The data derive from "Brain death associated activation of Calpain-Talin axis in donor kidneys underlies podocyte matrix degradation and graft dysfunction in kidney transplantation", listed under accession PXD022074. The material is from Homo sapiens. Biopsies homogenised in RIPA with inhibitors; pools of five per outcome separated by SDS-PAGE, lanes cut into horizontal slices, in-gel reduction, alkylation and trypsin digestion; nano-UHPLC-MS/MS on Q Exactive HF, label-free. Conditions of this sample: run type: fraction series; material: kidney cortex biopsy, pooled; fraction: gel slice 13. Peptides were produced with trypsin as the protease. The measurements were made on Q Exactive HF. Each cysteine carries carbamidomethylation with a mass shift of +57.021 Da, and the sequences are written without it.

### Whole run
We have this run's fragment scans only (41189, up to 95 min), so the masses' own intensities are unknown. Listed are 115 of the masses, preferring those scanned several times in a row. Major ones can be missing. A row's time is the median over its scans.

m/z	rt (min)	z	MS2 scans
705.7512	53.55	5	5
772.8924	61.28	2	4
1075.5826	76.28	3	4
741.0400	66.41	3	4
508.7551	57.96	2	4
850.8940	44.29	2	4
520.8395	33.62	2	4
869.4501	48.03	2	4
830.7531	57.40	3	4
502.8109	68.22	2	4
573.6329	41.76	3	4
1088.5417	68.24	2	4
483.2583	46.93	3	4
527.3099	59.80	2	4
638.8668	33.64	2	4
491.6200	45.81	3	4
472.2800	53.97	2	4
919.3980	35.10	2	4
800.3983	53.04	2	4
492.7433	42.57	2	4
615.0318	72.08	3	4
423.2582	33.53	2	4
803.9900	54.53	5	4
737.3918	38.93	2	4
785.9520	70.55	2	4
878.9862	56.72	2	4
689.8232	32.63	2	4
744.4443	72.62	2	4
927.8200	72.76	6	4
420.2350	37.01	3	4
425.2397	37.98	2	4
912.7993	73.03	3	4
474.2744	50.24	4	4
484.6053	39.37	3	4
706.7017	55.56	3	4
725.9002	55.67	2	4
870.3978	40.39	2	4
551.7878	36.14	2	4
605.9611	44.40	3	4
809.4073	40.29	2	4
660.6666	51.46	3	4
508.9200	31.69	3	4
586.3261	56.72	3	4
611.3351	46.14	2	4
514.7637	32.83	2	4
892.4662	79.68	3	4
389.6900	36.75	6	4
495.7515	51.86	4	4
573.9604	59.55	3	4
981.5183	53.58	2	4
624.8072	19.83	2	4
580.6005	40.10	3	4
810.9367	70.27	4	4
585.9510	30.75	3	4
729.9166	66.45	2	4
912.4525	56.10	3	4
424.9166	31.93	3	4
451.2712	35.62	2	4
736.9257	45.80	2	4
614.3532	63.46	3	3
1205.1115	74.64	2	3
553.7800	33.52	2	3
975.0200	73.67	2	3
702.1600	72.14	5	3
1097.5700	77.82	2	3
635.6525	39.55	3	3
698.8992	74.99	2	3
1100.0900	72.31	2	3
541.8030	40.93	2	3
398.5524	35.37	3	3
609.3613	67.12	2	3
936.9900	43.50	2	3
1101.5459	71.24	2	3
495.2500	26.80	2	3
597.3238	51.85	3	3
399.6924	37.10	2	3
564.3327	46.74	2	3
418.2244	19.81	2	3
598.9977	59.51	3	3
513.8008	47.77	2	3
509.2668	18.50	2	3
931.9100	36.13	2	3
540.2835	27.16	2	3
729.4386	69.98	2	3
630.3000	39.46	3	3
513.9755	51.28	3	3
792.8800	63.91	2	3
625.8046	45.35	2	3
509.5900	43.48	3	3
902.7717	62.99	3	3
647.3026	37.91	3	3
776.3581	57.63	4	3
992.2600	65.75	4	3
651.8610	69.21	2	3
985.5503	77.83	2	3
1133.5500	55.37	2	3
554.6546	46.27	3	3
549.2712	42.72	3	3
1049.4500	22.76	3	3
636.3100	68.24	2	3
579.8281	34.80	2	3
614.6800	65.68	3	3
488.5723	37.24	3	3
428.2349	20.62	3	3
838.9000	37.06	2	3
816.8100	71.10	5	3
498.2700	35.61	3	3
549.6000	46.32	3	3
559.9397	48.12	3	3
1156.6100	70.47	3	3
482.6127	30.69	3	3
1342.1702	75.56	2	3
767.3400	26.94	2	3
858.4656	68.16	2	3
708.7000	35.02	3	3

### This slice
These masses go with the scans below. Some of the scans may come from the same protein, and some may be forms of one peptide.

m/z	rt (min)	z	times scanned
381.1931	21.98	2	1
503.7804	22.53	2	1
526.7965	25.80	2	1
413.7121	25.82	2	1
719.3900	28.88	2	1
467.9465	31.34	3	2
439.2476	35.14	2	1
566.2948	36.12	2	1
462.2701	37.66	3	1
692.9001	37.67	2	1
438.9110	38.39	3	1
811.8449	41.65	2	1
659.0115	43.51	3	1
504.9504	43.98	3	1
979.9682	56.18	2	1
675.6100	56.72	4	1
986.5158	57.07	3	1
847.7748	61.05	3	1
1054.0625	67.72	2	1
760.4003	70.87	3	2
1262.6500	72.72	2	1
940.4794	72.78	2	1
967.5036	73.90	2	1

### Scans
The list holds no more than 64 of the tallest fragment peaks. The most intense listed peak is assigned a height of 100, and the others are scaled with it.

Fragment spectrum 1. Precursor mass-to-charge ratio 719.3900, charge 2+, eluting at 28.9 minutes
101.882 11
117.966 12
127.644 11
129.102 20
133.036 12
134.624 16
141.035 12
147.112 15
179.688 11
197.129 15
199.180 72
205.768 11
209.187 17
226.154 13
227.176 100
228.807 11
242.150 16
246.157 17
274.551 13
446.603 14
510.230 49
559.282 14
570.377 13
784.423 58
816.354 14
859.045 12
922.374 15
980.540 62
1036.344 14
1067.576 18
Best candidate: AAVESPVPKPSEAR [90%]
Fragment ions:
* 246.157 = y2 +AR
* 559.282 = y5 +PSE
* 784.423 = y7 +PK
* 980.540 = y9 +PV
* 1067.576 = y10 +S
* 242.150 = b3 +AAV

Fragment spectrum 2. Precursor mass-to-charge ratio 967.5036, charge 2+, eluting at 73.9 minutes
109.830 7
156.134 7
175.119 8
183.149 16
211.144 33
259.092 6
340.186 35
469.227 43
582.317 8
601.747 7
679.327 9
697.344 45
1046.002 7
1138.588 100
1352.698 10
Best candidate: [+26.0157]-LAEELDVPVYLYGEAAR [40%]
Fragment ions:
* 175.119 = y1 +R
* 1138.588 = y10
* 1352.698 = y12 +DV
* 211.144 = b2 +[+26.0157]-LA
* 340.186 = b3 +E
* 469.227 = b4 +E
* 582.317 = b5 +L
* 697.344 = b6 +D
* 679.327 = b6-H2O
* 183.149 = a2
* 259.092 = int(EE)

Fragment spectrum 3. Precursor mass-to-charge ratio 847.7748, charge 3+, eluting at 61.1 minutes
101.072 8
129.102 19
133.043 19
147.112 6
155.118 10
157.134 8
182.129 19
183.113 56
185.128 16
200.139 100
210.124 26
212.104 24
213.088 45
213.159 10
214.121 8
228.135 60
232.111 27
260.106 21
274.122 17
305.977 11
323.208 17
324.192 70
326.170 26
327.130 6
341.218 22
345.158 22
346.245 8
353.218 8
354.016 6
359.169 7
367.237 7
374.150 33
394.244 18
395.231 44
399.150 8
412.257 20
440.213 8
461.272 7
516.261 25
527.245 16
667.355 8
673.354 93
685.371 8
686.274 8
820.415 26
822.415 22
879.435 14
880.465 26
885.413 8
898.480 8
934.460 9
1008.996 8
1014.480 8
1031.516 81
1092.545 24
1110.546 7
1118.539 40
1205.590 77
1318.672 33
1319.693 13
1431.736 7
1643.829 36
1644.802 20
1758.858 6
Best candidate: QVLALCVNPDLLSSPNFPDDAKK [99%]
Fragment ions:
* 147.112 = y1 +K
* 346.245 = y3 +AK
* 461.272 = y4 +D
* 673.354 = y6 +PD
* 820.415 = y7 +F
* 934.460 = y8 +N
* 1031.516 = y9 +P
* 516.261 = y9 2+
* 1118.539 = y10 +S
* 1205.590 = y11 +S
* 1318.672 = y12 +L
* 1431.736 = y13 +L
* 1643.829 = y15 +PD
* 822.415 = y15 2+
* 879.435 = y16 2+ +N
* 1008.996 = y18 2+ +CV
* 228.135 = b2 +QV
* 341.218 = b3 +L
* 412.257 = b4 +A
* 685.371 = b6 +LC
* 898.480 = b8 +VN
* 1110.546 = b10 +PD
* 129.102 = y1-H2O
* 1014.480 = y9-NH3
* 210.124 = b2-H2O
* 323.208 = b3-H2O
* 324.192 = b3-NH3
* 394.244 = b4-H2O
* 395.231 = b4-NH3
* 667.355 = b6-H2O
* 880.465 = b8-H2O
* 1092.545 = b10-H2O
* 1319.693 = b12-NH3
* 101.072 = a1
* 200.139 = a2
* 157.134 = int(LA-CO)
* 185.128 = int(LA)
* 212.104 = int(NP)
* 213.088 = int(PD)
* 213.159 = int(VL)
* 214.121 = int(VN)
* 232.111 = int(CV-CO)
* 260.106 = int(CV)
* 274.122 = int(LC)
* 326.170 = int(PDL)
* 327.130 = int(NPD)
* 345.158 = int(ALC)
* 359.169 = int(PNF)
* 374.150 = int(CVN)
* 399.150 = int(PDDA)
* 440.213 = int(NPDL)
* 527.245 = int(PDDAK)
* 686.274 = int(PNFPDD)
* 133.043 = immonium C(cam)

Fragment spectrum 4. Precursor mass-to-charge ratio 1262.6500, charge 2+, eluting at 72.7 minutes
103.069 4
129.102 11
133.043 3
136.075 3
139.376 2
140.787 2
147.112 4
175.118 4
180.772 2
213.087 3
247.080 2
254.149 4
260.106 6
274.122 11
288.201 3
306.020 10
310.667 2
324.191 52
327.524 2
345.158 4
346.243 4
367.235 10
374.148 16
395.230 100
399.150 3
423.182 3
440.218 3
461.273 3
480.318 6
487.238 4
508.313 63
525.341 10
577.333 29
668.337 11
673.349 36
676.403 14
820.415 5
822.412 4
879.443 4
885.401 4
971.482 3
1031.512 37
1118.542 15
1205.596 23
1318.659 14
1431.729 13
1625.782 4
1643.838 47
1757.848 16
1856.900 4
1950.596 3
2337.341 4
Relative to scan 3, the neutral mass is about 17.02 Da lighter. Recurring here: scan 3's y9, y10, y11, y12, y13, y15, y15 2+ and y16 2+. Moved by the same mass: scan 3's b3 to 324.191, b4 to 395.230.
Best candidate: [-17.0265]-QVLALCVNPDLLSSPNFPDDAKK [90%]
Fragment ions:
* 147.112 = y1 +K
* 346.243 = y3 +AK
* 461.273 = y4 +D
* 673.349 = y6 +PD
* 820.415 = y7 +F
* 1031.512 = y9 +PN
* 1118.542 = y10 +S
* 1205.596 = y11 +S
* 1318.659 = y12 +L
* 1431.729 = y13 +L
* 1643.838 = y15 +PD
* 822.412 = y15 2+
* 1757.848 = y16 +N
* 879.443 = y16 2+
* 324.191 = b3 +[-17.0265]-QVL
* 395.230 = b4 +A
* 508.313 = b5 +L
* 668.337 = b6 +C
* 129.102 = y1-H2O
* 367.235 = a4
* 480.318 = a5
* 213.087 = int(PD)
* 260.106 = int(CV)
* 274.122 = int(LC)
* 345.158 = int(ALC)
* 374.148 = int(CVN)
* 399.150 = int(PDDA)
* 133.043 = immonium C(cam)

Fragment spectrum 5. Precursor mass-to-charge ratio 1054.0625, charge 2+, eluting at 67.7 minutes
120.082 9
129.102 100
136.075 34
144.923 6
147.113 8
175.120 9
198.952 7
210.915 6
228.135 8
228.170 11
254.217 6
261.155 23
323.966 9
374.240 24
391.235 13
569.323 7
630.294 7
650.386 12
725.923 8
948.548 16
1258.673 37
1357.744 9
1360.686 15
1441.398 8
Best candidate: VKYEETVFYGLQYILNK [99%]
Fragment ions:
* 147.113 = y1 +K
* 261.155 = y2 +N
* 374.240 = y3 +L
* 650.386 = y5 +YI
* 948.548 = y8 +GLQ
* 1258.673 = y10 +FY
* 1357.744 = y11 +V
* 228.170 = b2 +VK
* 391.235 = b3 +Y
* 129.102 = y1-H2O
* 228.135 = int(LN)
* 120.082 = immonium F
* 136.075 = immonium Y

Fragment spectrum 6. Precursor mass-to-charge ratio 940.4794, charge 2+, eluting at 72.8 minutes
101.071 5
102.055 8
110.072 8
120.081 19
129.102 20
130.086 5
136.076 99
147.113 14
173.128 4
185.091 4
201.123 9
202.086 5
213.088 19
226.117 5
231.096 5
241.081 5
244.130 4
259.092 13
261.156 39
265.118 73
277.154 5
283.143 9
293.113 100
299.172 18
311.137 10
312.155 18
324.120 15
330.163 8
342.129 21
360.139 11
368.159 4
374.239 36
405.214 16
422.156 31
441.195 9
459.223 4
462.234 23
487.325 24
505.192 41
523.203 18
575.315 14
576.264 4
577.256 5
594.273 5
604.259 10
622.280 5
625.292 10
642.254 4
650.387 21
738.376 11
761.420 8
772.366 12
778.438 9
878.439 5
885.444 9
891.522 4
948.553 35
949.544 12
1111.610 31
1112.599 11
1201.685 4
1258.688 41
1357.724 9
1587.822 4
Compared with scan 5, this peptide measures about 227.17 Da lighter. The peaks in common include that scan's y1, y2, y3, y5, y8 and y10.
Best candidate: YEETVFYGLQYILNK [99%]
Fragment ions:
* 147.113 = y1 +K
* 261.156 = y2 +N
* 374.239 = y3 +L
* 487.325 = y4 +I
* 650.387 = y5 +Y
* 778.438 = y6 +Q
* 891.522 = y7 +L
* 948.553 = y8 +G
* 1111.610 = y9 +Y
* 1258.688 = y10 +F
* 1587.822 = y13 +ETV
* 293.113 = b2 +YE
* 422.156 = b3 +E
* 523.203 = b4 +T
* 622.280 = b5 +V
* 129.102 = y1-H2O
* 130.086 = y1-NH3
* 244.130 = y2-NH3
* 761.420 = y6-NH3
* 505.192 = b4-H2O
* 604.259 = b5-H2O
* 265.118 = a2
* 594.273 = a5
* 173.128 = int(TV-CO)
* 201.123 = int(TV)
* 213.088 = int(ET-H2O)
* 231.096 = int(ET)
* 241.081 = int(EE-H2O)
* 259.092 = int(EE)
* 277.154 = int(YI)
* 283.143 = int(FY-CO)
* 299.172 = int(GLQ)
* 311.137 = int(FY)
* 312.155 = int(ETV-H2O)
* 330.163 = int(ETV)
* 342.129 = int(EET-H2O)
* 360.139 = int(EET)
* 368.159 = int(FYG)
* 405.214 = int(LQY)
* 462.234 = int(YGLQ)
* 101.071 = immonium Q
* 102.055 = immonium E
* 120.081 = immonium F
* 136.076 = immonium Y

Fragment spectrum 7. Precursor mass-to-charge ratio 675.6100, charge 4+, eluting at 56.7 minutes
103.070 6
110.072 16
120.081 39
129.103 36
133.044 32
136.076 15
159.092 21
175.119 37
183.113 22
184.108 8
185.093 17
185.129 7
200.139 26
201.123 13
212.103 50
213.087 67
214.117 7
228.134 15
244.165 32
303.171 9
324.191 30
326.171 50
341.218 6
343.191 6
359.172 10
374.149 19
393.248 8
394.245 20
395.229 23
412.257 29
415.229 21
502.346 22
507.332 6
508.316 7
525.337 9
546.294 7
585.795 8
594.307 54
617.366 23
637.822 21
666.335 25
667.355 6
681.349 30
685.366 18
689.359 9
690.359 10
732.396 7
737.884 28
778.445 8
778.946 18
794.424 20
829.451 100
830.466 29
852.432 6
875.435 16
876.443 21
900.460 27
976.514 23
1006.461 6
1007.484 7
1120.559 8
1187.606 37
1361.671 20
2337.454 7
Best candidate: QVLALCVNPDLLSSPNFPDDAKKR at M+2 [95%] / QVLALCVN[+0.9840]PDLLSSPNFPDDAKKR at M+1 [5%]
The 1 Da shift has two readings: isotope or deamidation.
Fragment ions (best match):
* 175.119 = y1 +R
* 502.346 = y4 +AKK
* 617.366 = y5 +D
* 732.396 = y6 +D
* 829.451 = y7 +P
* 415.229 = y7 2+
* 976.514 = y8 +F
* 1187.606 = y10 +PN
* 594.307 = y10 2+
* 637.822 = y11 2+ +S
* 1361.671 = y12 +S
* 681.349 = y12 2+
* 737.884 = y13 2+ +L
* 794.424 = y14 2+ +L
* 900.460 = y16 2+ +PD
* 228.134 = b2 +QV
* 341.218 = b3 +L
* 412.257 = b4 +A
* 525.337 = b5 +L
* 685.366 = b6 +C
* 585.795 = y10-NH3 2+
* 324.191 = b3-NH3
* 394.245 = b4-H2O
* 395.229 = b4-NH3
* 507.332 = b5-H2O
* 508.316 = b5-NH3
* 667.355 = b6-H2O
* 200.139 = a2
* 183.113 = int(LS-H2O)
* 184.108 = int(NP-CO)
* 185.093 = int(SP)
* 185.129 = int(LA)
* 201.123 = int(LS)
* 212.103 = int(NP)
* 213.087 = int(PD)
* 214.117 = int(VN)
* 326.171 = int(PDL)
* 359.172 = int(PNF)
* 374.149 = int(CVN)
* 120.081 = immonium F
* 133.044 = immonium C(cam)

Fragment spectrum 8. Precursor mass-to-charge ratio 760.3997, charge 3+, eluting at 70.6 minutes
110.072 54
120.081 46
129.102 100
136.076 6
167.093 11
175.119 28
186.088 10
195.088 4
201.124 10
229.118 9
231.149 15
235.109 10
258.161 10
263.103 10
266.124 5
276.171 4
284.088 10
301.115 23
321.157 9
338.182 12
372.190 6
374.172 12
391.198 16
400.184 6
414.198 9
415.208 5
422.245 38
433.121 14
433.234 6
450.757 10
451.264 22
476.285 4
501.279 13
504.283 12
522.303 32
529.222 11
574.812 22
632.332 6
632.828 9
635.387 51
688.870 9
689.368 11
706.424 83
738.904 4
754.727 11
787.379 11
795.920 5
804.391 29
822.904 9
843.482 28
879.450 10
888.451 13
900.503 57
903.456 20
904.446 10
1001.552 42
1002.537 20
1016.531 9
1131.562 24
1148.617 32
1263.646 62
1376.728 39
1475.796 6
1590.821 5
Best candidate: KFDLGQDVIDFTGHALALYR [99%]
Fragment ions:
* 175.119 = y1 +R
* 338.182 = y2 +Y
* 451.264 = y3 +L
* 522.303 = y4 +A
* 635.387 = y5 +L
* 706.424 = y6 +A
* 843.482 = y7 +H
* 422.245 = y7 2+
* 900.503 = y8 +G
* 450.757 = y8 2+
* 1001.552 = y9 +T
* 501.279 = y9 2+
* 1148.617 = y10 +F
* 574.812 = y10 2+
* 1263.646 = y11 +D
* 632.332 = y11 2+
* 1376.728 = y12 +I
* 688.870 = y12 2+
* 1475.796 = y13 +V
* 1590.821 = y14 +D
* 795.920 = y14 2+
* 888.451 = y16 2+ +GQ
* 276.171 = b2 +KF
* 391.198 = b3 +D
* 504.283 = b4 +L
* 689.368 = b6 +GQ
* 804.391 = b7 +D
* 903.456 = b8 +V
* 1016.531 = b9 +I
* 1131.562 = b10 +D
* 787.379 = b14 2+
* 822.904 = b15 2+ +A
* 879.450 = b16 2+ +L
* 321.157 = y2-NH3
* 258.161 = b2-H2O
* 374.172 = b3-NH3
* 476.285 = a4
* 754.727 = prec-NH3 3+
* 167.093 = int(GH-CO)
* 186.088 = int(GQ)
* 195.088 = int(GH)
* 201.124 = int(DL-CO)
* 229.118 = int(DL)
* 235.109 = int(FD-CO)
* 263.103 = int(FD)
* 266.124 = int(GHA)
* 301.115 = int(GQD)
* 400.184 = int(GQDV)
* 414.198 = int(DLGQ)
* 110.072 = immonium H
* 120.081 = immonium F
* 136.076 = immonium Y

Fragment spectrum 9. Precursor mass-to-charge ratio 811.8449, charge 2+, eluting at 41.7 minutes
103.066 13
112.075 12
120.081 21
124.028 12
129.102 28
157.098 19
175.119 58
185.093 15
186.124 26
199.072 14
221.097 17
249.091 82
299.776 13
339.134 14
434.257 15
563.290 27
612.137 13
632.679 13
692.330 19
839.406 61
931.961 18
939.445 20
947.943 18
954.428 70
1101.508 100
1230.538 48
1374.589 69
Best candidate: M[+15.9949]TGSEFDFEEMKR [99%]
Fragment ions:
* 175.119 = y1 +R
* 434.257 = y3 +MK
* 563.290 = y4 +E
* 692.330 = y5 +E
* 839.406 = y6 +F
* 954.428 = y7 +D
* 1101.508 = y8 +F
* 1230.538 = y9 +E
* 1374.589 = y11 +GS
* 249.091 = b2 +M[+15.9949]T
* 185.093 = b2-CH4SO
* 221.097 = a2
* 120.081 = immonium F

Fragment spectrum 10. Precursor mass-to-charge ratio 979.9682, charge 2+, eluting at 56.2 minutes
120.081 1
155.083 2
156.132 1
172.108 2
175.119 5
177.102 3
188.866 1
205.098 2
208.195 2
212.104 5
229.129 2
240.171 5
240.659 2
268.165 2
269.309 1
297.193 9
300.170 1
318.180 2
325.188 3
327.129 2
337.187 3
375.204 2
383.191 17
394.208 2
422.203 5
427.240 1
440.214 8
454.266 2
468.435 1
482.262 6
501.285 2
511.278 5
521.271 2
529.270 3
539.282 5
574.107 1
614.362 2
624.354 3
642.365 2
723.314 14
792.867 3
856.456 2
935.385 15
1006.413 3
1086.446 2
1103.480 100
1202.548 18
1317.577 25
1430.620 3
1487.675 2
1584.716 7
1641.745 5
Best candidate: no peptide assigned

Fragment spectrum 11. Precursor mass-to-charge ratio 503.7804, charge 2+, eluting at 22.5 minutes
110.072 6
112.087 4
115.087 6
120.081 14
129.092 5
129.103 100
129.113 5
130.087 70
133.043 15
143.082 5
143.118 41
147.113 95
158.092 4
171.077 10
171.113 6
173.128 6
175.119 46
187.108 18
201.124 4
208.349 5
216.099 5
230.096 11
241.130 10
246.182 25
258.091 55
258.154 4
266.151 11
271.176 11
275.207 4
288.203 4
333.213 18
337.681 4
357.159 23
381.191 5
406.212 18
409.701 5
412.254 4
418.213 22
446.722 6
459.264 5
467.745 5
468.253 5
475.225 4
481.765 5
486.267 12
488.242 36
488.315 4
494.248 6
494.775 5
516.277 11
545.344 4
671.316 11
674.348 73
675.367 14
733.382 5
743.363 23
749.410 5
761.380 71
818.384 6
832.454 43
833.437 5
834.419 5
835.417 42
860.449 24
Best candidate: TRLTSDSVK [98%]
Fragment ions:
* 147.113 = y1 +K
* 246.182 = y2 +V
* 333.213 = y3 +S
* 749.410 = y7
* 258.154 = b2 +TR
* 674.348 = b6
* 337.681 = b6 2+
* 761.380 = b7 +S
* 381.191 = b7 2+
* 860.449 = b8 +V
* 129.103 = y1-H2O
* 130.087 = y1-NH3
* 241.130 = b2-NH3
* 743.363 = b7-H2O
* 733.382 = a7
* 832.454 = a8
* 494.775 = prec-H2O 2+
* 112.087 = immonium R-NH3
* 129.113 = immonium R

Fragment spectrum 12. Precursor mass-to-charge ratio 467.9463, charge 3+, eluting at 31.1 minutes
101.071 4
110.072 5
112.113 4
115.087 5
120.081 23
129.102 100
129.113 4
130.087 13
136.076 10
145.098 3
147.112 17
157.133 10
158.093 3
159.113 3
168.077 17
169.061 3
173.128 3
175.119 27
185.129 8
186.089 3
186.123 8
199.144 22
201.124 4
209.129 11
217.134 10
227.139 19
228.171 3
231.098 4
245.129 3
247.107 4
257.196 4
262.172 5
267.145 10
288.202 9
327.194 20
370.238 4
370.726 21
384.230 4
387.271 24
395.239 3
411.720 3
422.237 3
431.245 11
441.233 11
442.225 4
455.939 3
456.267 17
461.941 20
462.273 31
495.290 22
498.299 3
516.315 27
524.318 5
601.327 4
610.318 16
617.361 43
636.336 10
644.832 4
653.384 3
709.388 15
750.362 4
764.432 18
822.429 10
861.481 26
Best candidate: QGVKKPFTEVIR [99%]
Fragment ions:
* 175.119 = y1 +R
* 288.202 = y2 +I
* 387.271 = y3 +V
* 516.315 = y4 +E
* 617.361 = y5 +T
* 764.432 = y6 +F
* 861.481 = y7 +P
* 431.245 = y7 2+
* 495.290 = y8 2+ +K
* 186.089 = b2 +QG
* 498.299 = y4-H2O
* 422.237 = y7-H2O 2+
* 168.077 = b2-H2O
* 169.061 = b2-NH3
* 267.145 = b3-H2O
* 395.239 = b4-H2O
* 524.318 = b5-NH3
* 262.172 = b5-H2O 2+
* 384.230 = b7-H2O 2+
* 101.071 = a1
* 158.093 = a2
* 461.941 = prec-H2O 3+
* 462.273 = prec-NH3 3+
* 217.134 = int(PF-CO)
* 228.171 = int(VK)
* 231.098 = int(TE)
* 245.129 = int(PF)
* 257.196 = int(KK)
* 120.081 = immonium F
* 129.113 = immonium R

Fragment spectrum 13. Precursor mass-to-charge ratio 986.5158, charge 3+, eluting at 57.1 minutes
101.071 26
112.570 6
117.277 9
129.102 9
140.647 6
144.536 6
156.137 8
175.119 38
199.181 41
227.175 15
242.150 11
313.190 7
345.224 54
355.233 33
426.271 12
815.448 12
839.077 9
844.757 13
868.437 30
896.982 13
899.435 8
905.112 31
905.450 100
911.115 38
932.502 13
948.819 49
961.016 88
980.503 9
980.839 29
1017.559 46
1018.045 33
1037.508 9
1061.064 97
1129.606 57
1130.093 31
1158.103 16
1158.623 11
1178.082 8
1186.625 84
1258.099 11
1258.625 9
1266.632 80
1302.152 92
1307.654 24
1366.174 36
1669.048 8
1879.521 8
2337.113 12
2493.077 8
Best candidate: ILQACGGHSLGAYSVSSGIQLIREDVAR [99%]
Fragment ions:
* 175.119 = y1 +R
* 345.224 = y3 +VA
* 815.448 = y15 2+
* 896.982 = y16 2+ +Y
* 932.502 = y17 2+ +A
* 961.016 = y18 2+ +G
* 1017.559 = y19 2+ +L
* 1061.064 = y20 2+ +S
* 1129.606 = y21 2+ +H
* 1158.103 = y22 2+ +G
* 1186.625 = y23 2+ +G
* 1266.632 = y24 2+ +C
* 1302.152 = y25 2+ +A
* 868.437 = y25 3+
* 1366.174 = y26 2+ +Q
* 948.819 = y27 3+ +L
* 227.175 = b2 +IL
* 355.233 = b3 +Q
* 426.271 = b4 +A
* 1037.508 = b10
* 1258.099 = y24-NH3 2+
* 199.181 = a2
* 980.503 = prec-H2O 3+
* 980.839 = prec-NH3 3+
* 242.150 = int(LQ)
* 101.071 = immonium Q

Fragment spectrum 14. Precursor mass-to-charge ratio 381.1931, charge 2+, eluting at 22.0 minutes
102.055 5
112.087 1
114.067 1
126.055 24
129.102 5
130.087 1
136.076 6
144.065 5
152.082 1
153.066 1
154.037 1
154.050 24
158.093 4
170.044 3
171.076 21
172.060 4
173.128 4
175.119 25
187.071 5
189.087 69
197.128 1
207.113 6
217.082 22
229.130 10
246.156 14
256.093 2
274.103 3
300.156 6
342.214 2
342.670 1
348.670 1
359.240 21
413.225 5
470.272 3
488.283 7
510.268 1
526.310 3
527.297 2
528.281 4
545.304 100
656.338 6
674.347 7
Best candidate: SEGEIAR [99%]
Fragment ions:
* 175.119 = y1 +R
* 246.156 = y2 +A
* 359.240 = y3 +I
* 488.283 = y4 +E
* 545.304 = y5 +G
* 674.347 = y6 +E
* 217.082 = b2 +SE
* 274.103 = b3 +G
* 158.093 = y1-NH3
* 229.130 = y2-NH3
* 342.214 = y3-NH3
* 470.272 = y4-H2O
* 527.297 = y5-H2O
* 528.281 = y5-NH3
* 656.338 = y6-H2O
* 256.093 = b3-H2O
* 189.087 = a2
* 187.071 = int(EG)
* 300.156 = int(GEI)
* 102.055 = immonium E
* 112.087 = immonium R-NH3

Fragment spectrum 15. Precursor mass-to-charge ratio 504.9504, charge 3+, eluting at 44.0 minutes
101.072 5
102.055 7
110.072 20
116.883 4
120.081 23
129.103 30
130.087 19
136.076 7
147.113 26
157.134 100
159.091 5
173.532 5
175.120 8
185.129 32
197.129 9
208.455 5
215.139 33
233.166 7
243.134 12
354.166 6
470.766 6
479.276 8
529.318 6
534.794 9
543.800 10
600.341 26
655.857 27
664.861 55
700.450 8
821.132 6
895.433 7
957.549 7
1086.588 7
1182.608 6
Best candidate: ALELEQELRQGVK [99%]
Fragment ions:
* 147.113 = y1 +K
* 700.450 = y6
* 957.549 = y8 +QE
* 479.276 = y8 2+
* 1086.588 = y9 +E
* 543.800 = y9 2+
* 600.341 = y10 2+ +L
* 664.861 = y11 2+ +E
* 185.129 = b2 +AL
* 129.103 = y1-H2O
* 130.087 = y1-NH3
* 470.766 = y8-NH3 2+
* 534.794 = y9-H2O 2+
* 655.857 = y11-H2O 2+
* 157.134 = a2
* 215.139 = int(LE-CO)
* 243.134 = int(LE)
* 101.072 = immonium Q
* 102.055 = immonium E

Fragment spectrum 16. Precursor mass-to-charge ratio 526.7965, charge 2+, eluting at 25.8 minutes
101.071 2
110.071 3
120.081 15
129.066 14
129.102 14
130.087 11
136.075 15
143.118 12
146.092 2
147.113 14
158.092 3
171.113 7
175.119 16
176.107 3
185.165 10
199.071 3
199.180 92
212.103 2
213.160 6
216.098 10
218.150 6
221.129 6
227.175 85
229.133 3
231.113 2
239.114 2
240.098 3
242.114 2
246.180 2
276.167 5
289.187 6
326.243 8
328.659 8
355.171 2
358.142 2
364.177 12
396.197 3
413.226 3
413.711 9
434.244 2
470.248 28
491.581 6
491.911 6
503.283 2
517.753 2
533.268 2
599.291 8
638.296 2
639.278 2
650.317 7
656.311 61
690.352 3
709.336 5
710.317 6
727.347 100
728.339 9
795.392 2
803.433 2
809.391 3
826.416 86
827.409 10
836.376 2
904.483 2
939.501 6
Best candidate: LLVAGEGHTR [99%]
Fragment ions:
* 175.119 = y1 +R
* 276.167 = y2 +T
* 413.226 = y3 +H
* 470.248 = y4 +G
* 599.291 = y5 +E
* 656.311 = y6 +G
* 328.659 = y6 2+
* 727.347 = y7 +A
* 364.177 = y7 2+
* 826.416 = y8 +V
* 413.711 = y8 2+
* 939.501 = y9 +L
* 227.175 = b2 +LL
* 326.243 = b3 +V
* 158.092 = y1-NH3
* 396.197 = y3-NH3
* 638.296 = y6-H2O
* 709.336 = y7-H2O
* 710.317 = y7-NH3
* 355.171 = y7-H2O 2+
* 809.391 = y8-NH3
* 199.180 = a2
* 101.071 = int(AG-CO)
* 129.066 = int(AG)
* 143.118 = int(VA-CO)
* 171.113 = int(VA)
* 185.165 = int(LV-CO)
* 213.160 = int(LV)
* 239.114 = int(HT)
* 110.071 = immonium H

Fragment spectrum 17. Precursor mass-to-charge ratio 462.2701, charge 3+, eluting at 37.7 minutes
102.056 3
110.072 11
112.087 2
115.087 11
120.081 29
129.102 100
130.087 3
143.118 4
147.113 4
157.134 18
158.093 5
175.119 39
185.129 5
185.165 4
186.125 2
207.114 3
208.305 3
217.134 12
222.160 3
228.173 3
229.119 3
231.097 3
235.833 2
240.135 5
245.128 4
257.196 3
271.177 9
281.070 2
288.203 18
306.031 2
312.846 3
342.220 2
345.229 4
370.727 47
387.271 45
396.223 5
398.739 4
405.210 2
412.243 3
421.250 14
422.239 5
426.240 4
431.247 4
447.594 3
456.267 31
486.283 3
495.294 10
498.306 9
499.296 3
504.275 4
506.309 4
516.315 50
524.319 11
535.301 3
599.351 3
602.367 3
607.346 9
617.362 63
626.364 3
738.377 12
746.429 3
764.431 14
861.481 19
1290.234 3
Relative to scan 12, the neutral mass is about 17.03 Da lighter. The peaks in common include that scan's y2, y3, y4, y5, y6, y7, y7 2+ and y8 2+.
Best candidate: [-17.0265]-QGVKKPFTEVIR [99%]
Fragment ions:
* 175.119 = y1 +R
* 288.203 = y2 +I
* 387.271 = y3 +V
* 516.315 = y4 +E
* 617.362 = y5 +T
* 764.431 = y6 +F
* 861.481 = y7 +P
* 431.247 = y7 2+
* 495.294 = y8 2+ +K
* 396.223 = b4
* 524.319 = b5 +K
* 158.093 = y1-NH3
* 271.177 = y2-NH3
* 498.306 = y4-H2O
* 599.351 = y5-H2O
* 422.239 = y7-H2O 2+
* 486.283 = y8-H2O 2+
* 506.309 = b5-H2O
* 426.240 = b8-H2O 2+
* 240.135 = a3
* 456.267 = prec-H2O 3+
* 217.134 = int(PF-CO)
* 229.119 = int(EV)
* 231.097 = int(TE)
* 245.128 = int(PF)
* 257.196 = int(KK)
* 102.056 = immonium E
* 112.087 = immonium R-NH3
* 120.081 = immonium F

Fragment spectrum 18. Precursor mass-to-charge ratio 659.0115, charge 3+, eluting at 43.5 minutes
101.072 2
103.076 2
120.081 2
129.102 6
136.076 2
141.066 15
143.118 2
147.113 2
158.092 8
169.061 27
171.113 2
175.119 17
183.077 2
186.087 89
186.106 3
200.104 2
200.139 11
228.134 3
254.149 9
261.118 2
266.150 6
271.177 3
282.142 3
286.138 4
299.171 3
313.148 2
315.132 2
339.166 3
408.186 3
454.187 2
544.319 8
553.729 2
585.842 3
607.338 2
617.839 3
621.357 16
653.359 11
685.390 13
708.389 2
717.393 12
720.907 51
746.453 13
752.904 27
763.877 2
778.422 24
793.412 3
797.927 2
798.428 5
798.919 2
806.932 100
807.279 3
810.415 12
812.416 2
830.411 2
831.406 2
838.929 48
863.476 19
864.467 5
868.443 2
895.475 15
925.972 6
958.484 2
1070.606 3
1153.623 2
Best candidate: ANIGDAQAM[+15.9949]GQRPITFLR [99%]
Fragment ions:
* 175.119 = y1 +R
* 746.453 = y6
* 544.319 = y9 2+ +GQR
* 617.839 = y10 2+ +M[+15.9949]
* 653.359 = y11 2+ +A
* 717.393 = y12 2+ +Q
* 752.904 = y13 2+ +A
* 810.415 = y14 2+ +D
* 838.929 = y15 2+ +G
* 895.475 = y16 2+ +I
* 186.087 = b2 +AN
* 299.171 = b3 +I
* 1070.606 = y9-NH3
* 585.842 = y10-CH4SO 2+
* 621.357 = y11-CH4SO 2+
* 685.390 = y12-CH4SO 2+
* 708.389 = y12-H2O 2+
* 720.907 = y13-CH4SO 2+
* 778.422 = y14-CH4SO 2+
* 806.932 = y15-CH4SO 2+
* 830.411 = y15-NH3 2+
* 863.476 = y16-CH4SO 2+
* 169.061 = b2-NH3
* 282.142 = b3-NH3
* 339.166 = b4-NH3
* 454.187 = b5-NH3
* 158.092 = a2
* 271.177 = a3
* 143.118 = int(IG-CO)
* 171.113 = int(IG)
* 200.104 = int(AQ)
* 200.139 = int(NI-CO)
* 228.134 = int(NI)
* 286.138 = int(IGD)
* 315.132 = int(DAQ)
* 101.072 = immonium Q
* 120.081 = immonium F

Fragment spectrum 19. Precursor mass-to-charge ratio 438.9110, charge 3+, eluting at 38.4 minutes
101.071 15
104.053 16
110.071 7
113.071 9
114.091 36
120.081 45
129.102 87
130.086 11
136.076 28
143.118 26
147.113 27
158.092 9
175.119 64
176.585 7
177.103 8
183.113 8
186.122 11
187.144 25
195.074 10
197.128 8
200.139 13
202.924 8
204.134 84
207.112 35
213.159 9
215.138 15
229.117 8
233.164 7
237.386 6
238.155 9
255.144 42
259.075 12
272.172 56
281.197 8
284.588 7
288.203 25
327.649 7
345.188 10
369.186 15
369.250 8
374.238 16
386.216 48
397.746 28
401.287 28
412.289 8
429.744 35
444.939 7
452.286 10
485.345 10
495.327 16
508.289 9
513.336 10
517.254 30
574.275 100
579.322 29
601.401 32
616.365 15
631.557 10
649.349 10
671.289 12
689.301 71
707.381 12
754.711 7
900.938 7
Best candidate: AKVLTLDGMNPR [99%]
Fragment ions:
* 175.119 = y1 +R
* 272.172 = y2 +P
* 386.216 = y3 +N
* 517.254 = y4 +M
* 574.275 = y5 +G
* 689.301 = y6 +D
* 200.139 = b2 +AK
* 412.289 = b4 +VL
* 513.336 = b5 +T
* 158.092 = y1-NH3
* 255.144 = y2-NH3
* 369.186 = y3-NH3
* 671.289 = y6-H2O
* 183.113 = b2-NH3
* 281.197 = b3-H2O
* 495.327 = b5-H2O
* 485.345 = a5
* 104.053 = immonium M

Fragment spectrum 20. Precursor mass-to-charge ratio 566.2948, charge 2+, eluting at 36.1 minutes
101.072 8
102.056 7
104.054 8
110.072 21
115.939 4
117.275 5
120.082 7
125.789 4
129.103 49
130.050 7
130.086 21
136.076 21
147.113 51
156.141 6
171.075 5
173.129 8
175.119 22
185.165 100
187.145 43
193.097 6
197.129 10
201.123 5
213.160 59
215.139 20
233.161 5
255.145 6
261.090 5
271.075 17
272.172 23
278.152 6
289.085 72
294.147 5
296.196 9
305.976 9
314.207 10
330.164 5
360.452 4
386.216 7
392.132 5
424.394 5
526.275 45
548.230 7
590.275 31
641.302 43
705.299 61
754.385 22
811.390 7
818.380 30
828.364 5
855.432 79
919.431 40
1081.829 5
Relative to scan 19, the neutral mass is about 183.14 Da lighter. The peaks in common include that scan's y1, y2 and y3.
Best candidate: VLTLDGM[+15.9949]NPR [99%]
Fragment ions:
* 175.119 = y1 +R
* 272.172 = y2 +P
* 386.216 = y3 +N
* 590.275 = y5 +GM[+15.9949]
* 705.299 = y6 +D
* 818.380 = y7 +L
* 919.431 = y8 +T
* 213.160 = b2 +VL
* 314.207 = b3 +T
* 255.145 = y2-NH3
* 526.275 = y5-CH4SO
* 641.302 = y6-CH4SO
* 754.385 = y7-CH4SO
* 855.432 = y8-CH4SO
* 296.196 = b3-H2O
* 185.165 = a2
* 330.164 = int(TLD)
* 104.054 = immonium M

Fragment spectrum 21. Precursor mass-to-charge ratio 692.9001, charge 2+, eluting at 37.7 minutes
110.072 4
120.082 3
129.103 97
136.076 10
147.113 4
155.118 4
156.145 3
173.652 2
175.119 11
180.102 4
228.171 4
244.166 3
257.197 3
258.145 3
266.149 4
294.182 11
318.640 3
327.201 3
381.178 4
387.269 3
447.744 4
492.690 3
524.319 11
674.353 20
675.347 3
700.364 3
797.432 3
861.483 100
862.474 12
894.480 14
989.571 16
Same neutral mass as scan 17, in a different charge state and at about the same time. Recurring here: that scan's b5, y1, y3 and y7.
Best candidate: [-17.0265]-QGVKKPFTEVIR [90%]
Fragment ions:
* 175.119 = y1 +R
* 387.269 = y3 +VI
* 861.483 = y7
* 989.571 = y8 +K
* 524.319 = b5
* 120.082 = immonium F

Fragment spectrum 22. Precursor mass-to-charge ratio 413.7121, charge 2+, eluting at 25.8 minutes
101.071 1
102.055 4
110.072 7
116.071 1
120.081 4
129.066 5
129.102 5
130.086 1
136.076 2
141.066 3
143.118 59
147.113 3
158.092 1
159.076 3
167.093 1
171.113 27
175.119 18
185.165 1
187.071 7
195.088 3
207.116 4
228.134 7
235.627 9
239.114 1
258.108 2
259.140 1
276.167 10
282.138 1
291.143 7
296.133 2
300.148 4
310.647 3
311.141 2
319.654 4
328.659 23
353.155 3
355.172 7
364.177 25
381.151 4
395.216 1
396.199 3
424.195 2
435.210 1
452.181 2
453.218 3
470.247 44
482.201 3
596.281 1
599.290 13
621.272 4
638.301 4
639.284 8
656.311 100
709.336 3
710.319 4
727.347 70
Against scan 16, the neutral mass is about 226.17 Da lighter. Recurring here: that scan's y1, y2, y4, y5, y6, y6 2+, y7 and y7 2+.
Best candidate: VAGEGHTR [99%]
Fragment ions:
* 175.119 = y1 +R
* 276.167 = y2 +T
* 470.247 = y4 +GH
* 235.627 = y4 2+
* 599.290 = y5 +E
* 300.148 = y5 2+
* 656.311 = y6 +G
* 328.659 = y6 2+
* 727.347 = y7 +A
* 364.177 = y7 2+
* 171.113 = b2 +VA
* 228.134 = b3 +G
* 158.092 = y1-NH3
* 259.140 = y2-NH3
* 395.216 = y3-H2O
* 396.199 = y3-NH3
* 453.218 = y4-NH3
* 291.143 = y5-H2O 2+
* 638.301 = y6-H2O
* 639.284 = y6-NH3
* 319.654 = y6-H2O 2+
* 709.336 = y7-H2O
* 710.319 = y7-NH3
* 355.172 = y7-H2O 2+
* 143.118 = a2
* 101.071 = int(AG-CO)
* 129.066 = int(AG)
* 159.076 = int(GE-CO)
* 167.093 = int(GH-CO)
* 187.071 = int(GE)
* 195.088 = int(GH)
* 239.114 = int(HT)
* 258.108 = int(AGE)
* 296.133 = int(GHT)
* 381.151 = int(GEGH)
* 102.055 = immonium E
* 110.072 = immonium H

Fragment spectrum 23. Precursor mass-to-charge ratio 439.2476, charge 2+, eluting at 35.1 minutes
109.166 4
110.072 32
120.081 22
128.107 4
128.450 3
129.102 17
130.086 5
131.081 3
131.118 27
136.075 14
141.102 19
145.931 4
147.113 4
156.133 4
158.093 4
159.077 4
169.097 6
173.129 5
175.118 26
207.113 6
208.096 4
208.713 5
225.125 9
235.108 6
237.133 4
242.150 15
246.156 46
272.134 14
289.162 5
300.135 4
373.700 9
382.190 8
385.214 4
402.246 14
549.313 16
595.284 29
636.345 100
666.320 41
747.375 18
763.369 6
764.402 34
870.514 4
Best candidate: IQSFINR [99%]
Fragment ions:
* 175.118 = y1 +R
* 289.162 = y2 +N
* 402.246 = y3 +I
* 549.313 = y4 +F
* 636.345 = y5 +S
* 764.402 = y6 +Q
* 242.150 = b2 +IQ
* 158.093 = y1-NH3
* 272.134 = y2-NH3
* 385.214 = y3-NH3
* 747.375 = y6-NH3
* 373.700 = y6-H2O 2+
* 225.125 = b2-NH3
* 207.113 = int(SF-CO)
* 235.108 = int(SF)
* 120.081 = immonium F

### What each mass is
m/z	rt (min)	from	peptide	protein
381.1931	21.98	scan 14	SEGEIAR	GDI2
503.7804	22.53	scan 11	TRLTSDSVK	PC
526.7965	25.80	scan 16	LLVAGEGHTR	GPT
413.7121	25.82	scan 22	VAGEGHTR	GPT
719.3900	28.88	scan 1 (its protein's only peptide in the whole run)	AAVESPVPKPSEAR	TMEM102 (rests on one peptide)
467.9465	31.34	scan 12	QGVKKPFTEVIR	GPT
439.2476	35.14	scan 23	IQSFINR	CCZ1
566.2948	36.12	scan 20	VLTLDGM[+15.9949]NPR	GPT
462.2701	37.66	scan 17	[-17.0265]-QGVKKPFTEVIR	GPT
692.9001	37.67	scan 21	[-17.0265]-QGVKKPFTEVIR	GPT
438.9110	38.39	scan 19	AKVLTLDGMNPR	GPT
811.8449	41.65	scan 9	M[+15.9949]TGSEFDFEEMKR	GDI2
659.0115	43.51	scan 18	ANIGDAQAM[+15.9949]GQRPITFLR	GPT
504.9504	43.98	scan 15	ALELEQELRQGVK	GPT
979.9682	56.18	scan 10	unlabelled	-
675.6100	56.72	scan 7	QVLALCVNPDLLSSPNFPDDAKKR at M+2	GPT
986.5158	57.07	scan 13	ILQACGGHSLGAYSVSSGIQLIREDVAR	GPT
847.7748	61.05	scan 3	QVLALCVNPDLLSSPNFPDDAKK	GPT
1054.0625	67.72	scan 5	VKYEETVFYGLQYILNK	NAMPT
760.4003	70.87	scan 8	KFDLGQDVIDFTGHALALYR	GDI2 (or a close relative)
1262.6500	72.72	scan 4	[-17.0265]-QVLALCVNPDLLSSPNFPDDAKK	GPT
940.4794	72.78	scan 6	YEETVFYGLQYILNK	NAMPT
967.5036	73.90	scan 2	[+26.0157]-LAEELDVPVYLYGEAAR (only a guess)	FTCD, if the peptide is right

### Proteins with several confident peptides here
- Scans 3, 4, 7, 12, 13, 15, 16, 17, 18, 19, 20, 21 and 22: 10 peptides of Alanine aminotransferase 1 (GPT, P24298). These scans cover residues 18-29, 45-107, 111-138 and 170-179 of its 496 residues.
- Scans 5 and 6: 2 peptides of Nicotinamide phosphoribosyltransferase (NAMPT, P43490). These scans cover residues 52-68 of its 491 residues.
- Scans 8, 9 and 14: 3 peptides of Rab GDP dissociation inhibitor beta (GDI2, P50395). These scans cover residues 174-193, 270-276 and 424-436 of its 445 residues. 1 of the peptides could also come from a close relative.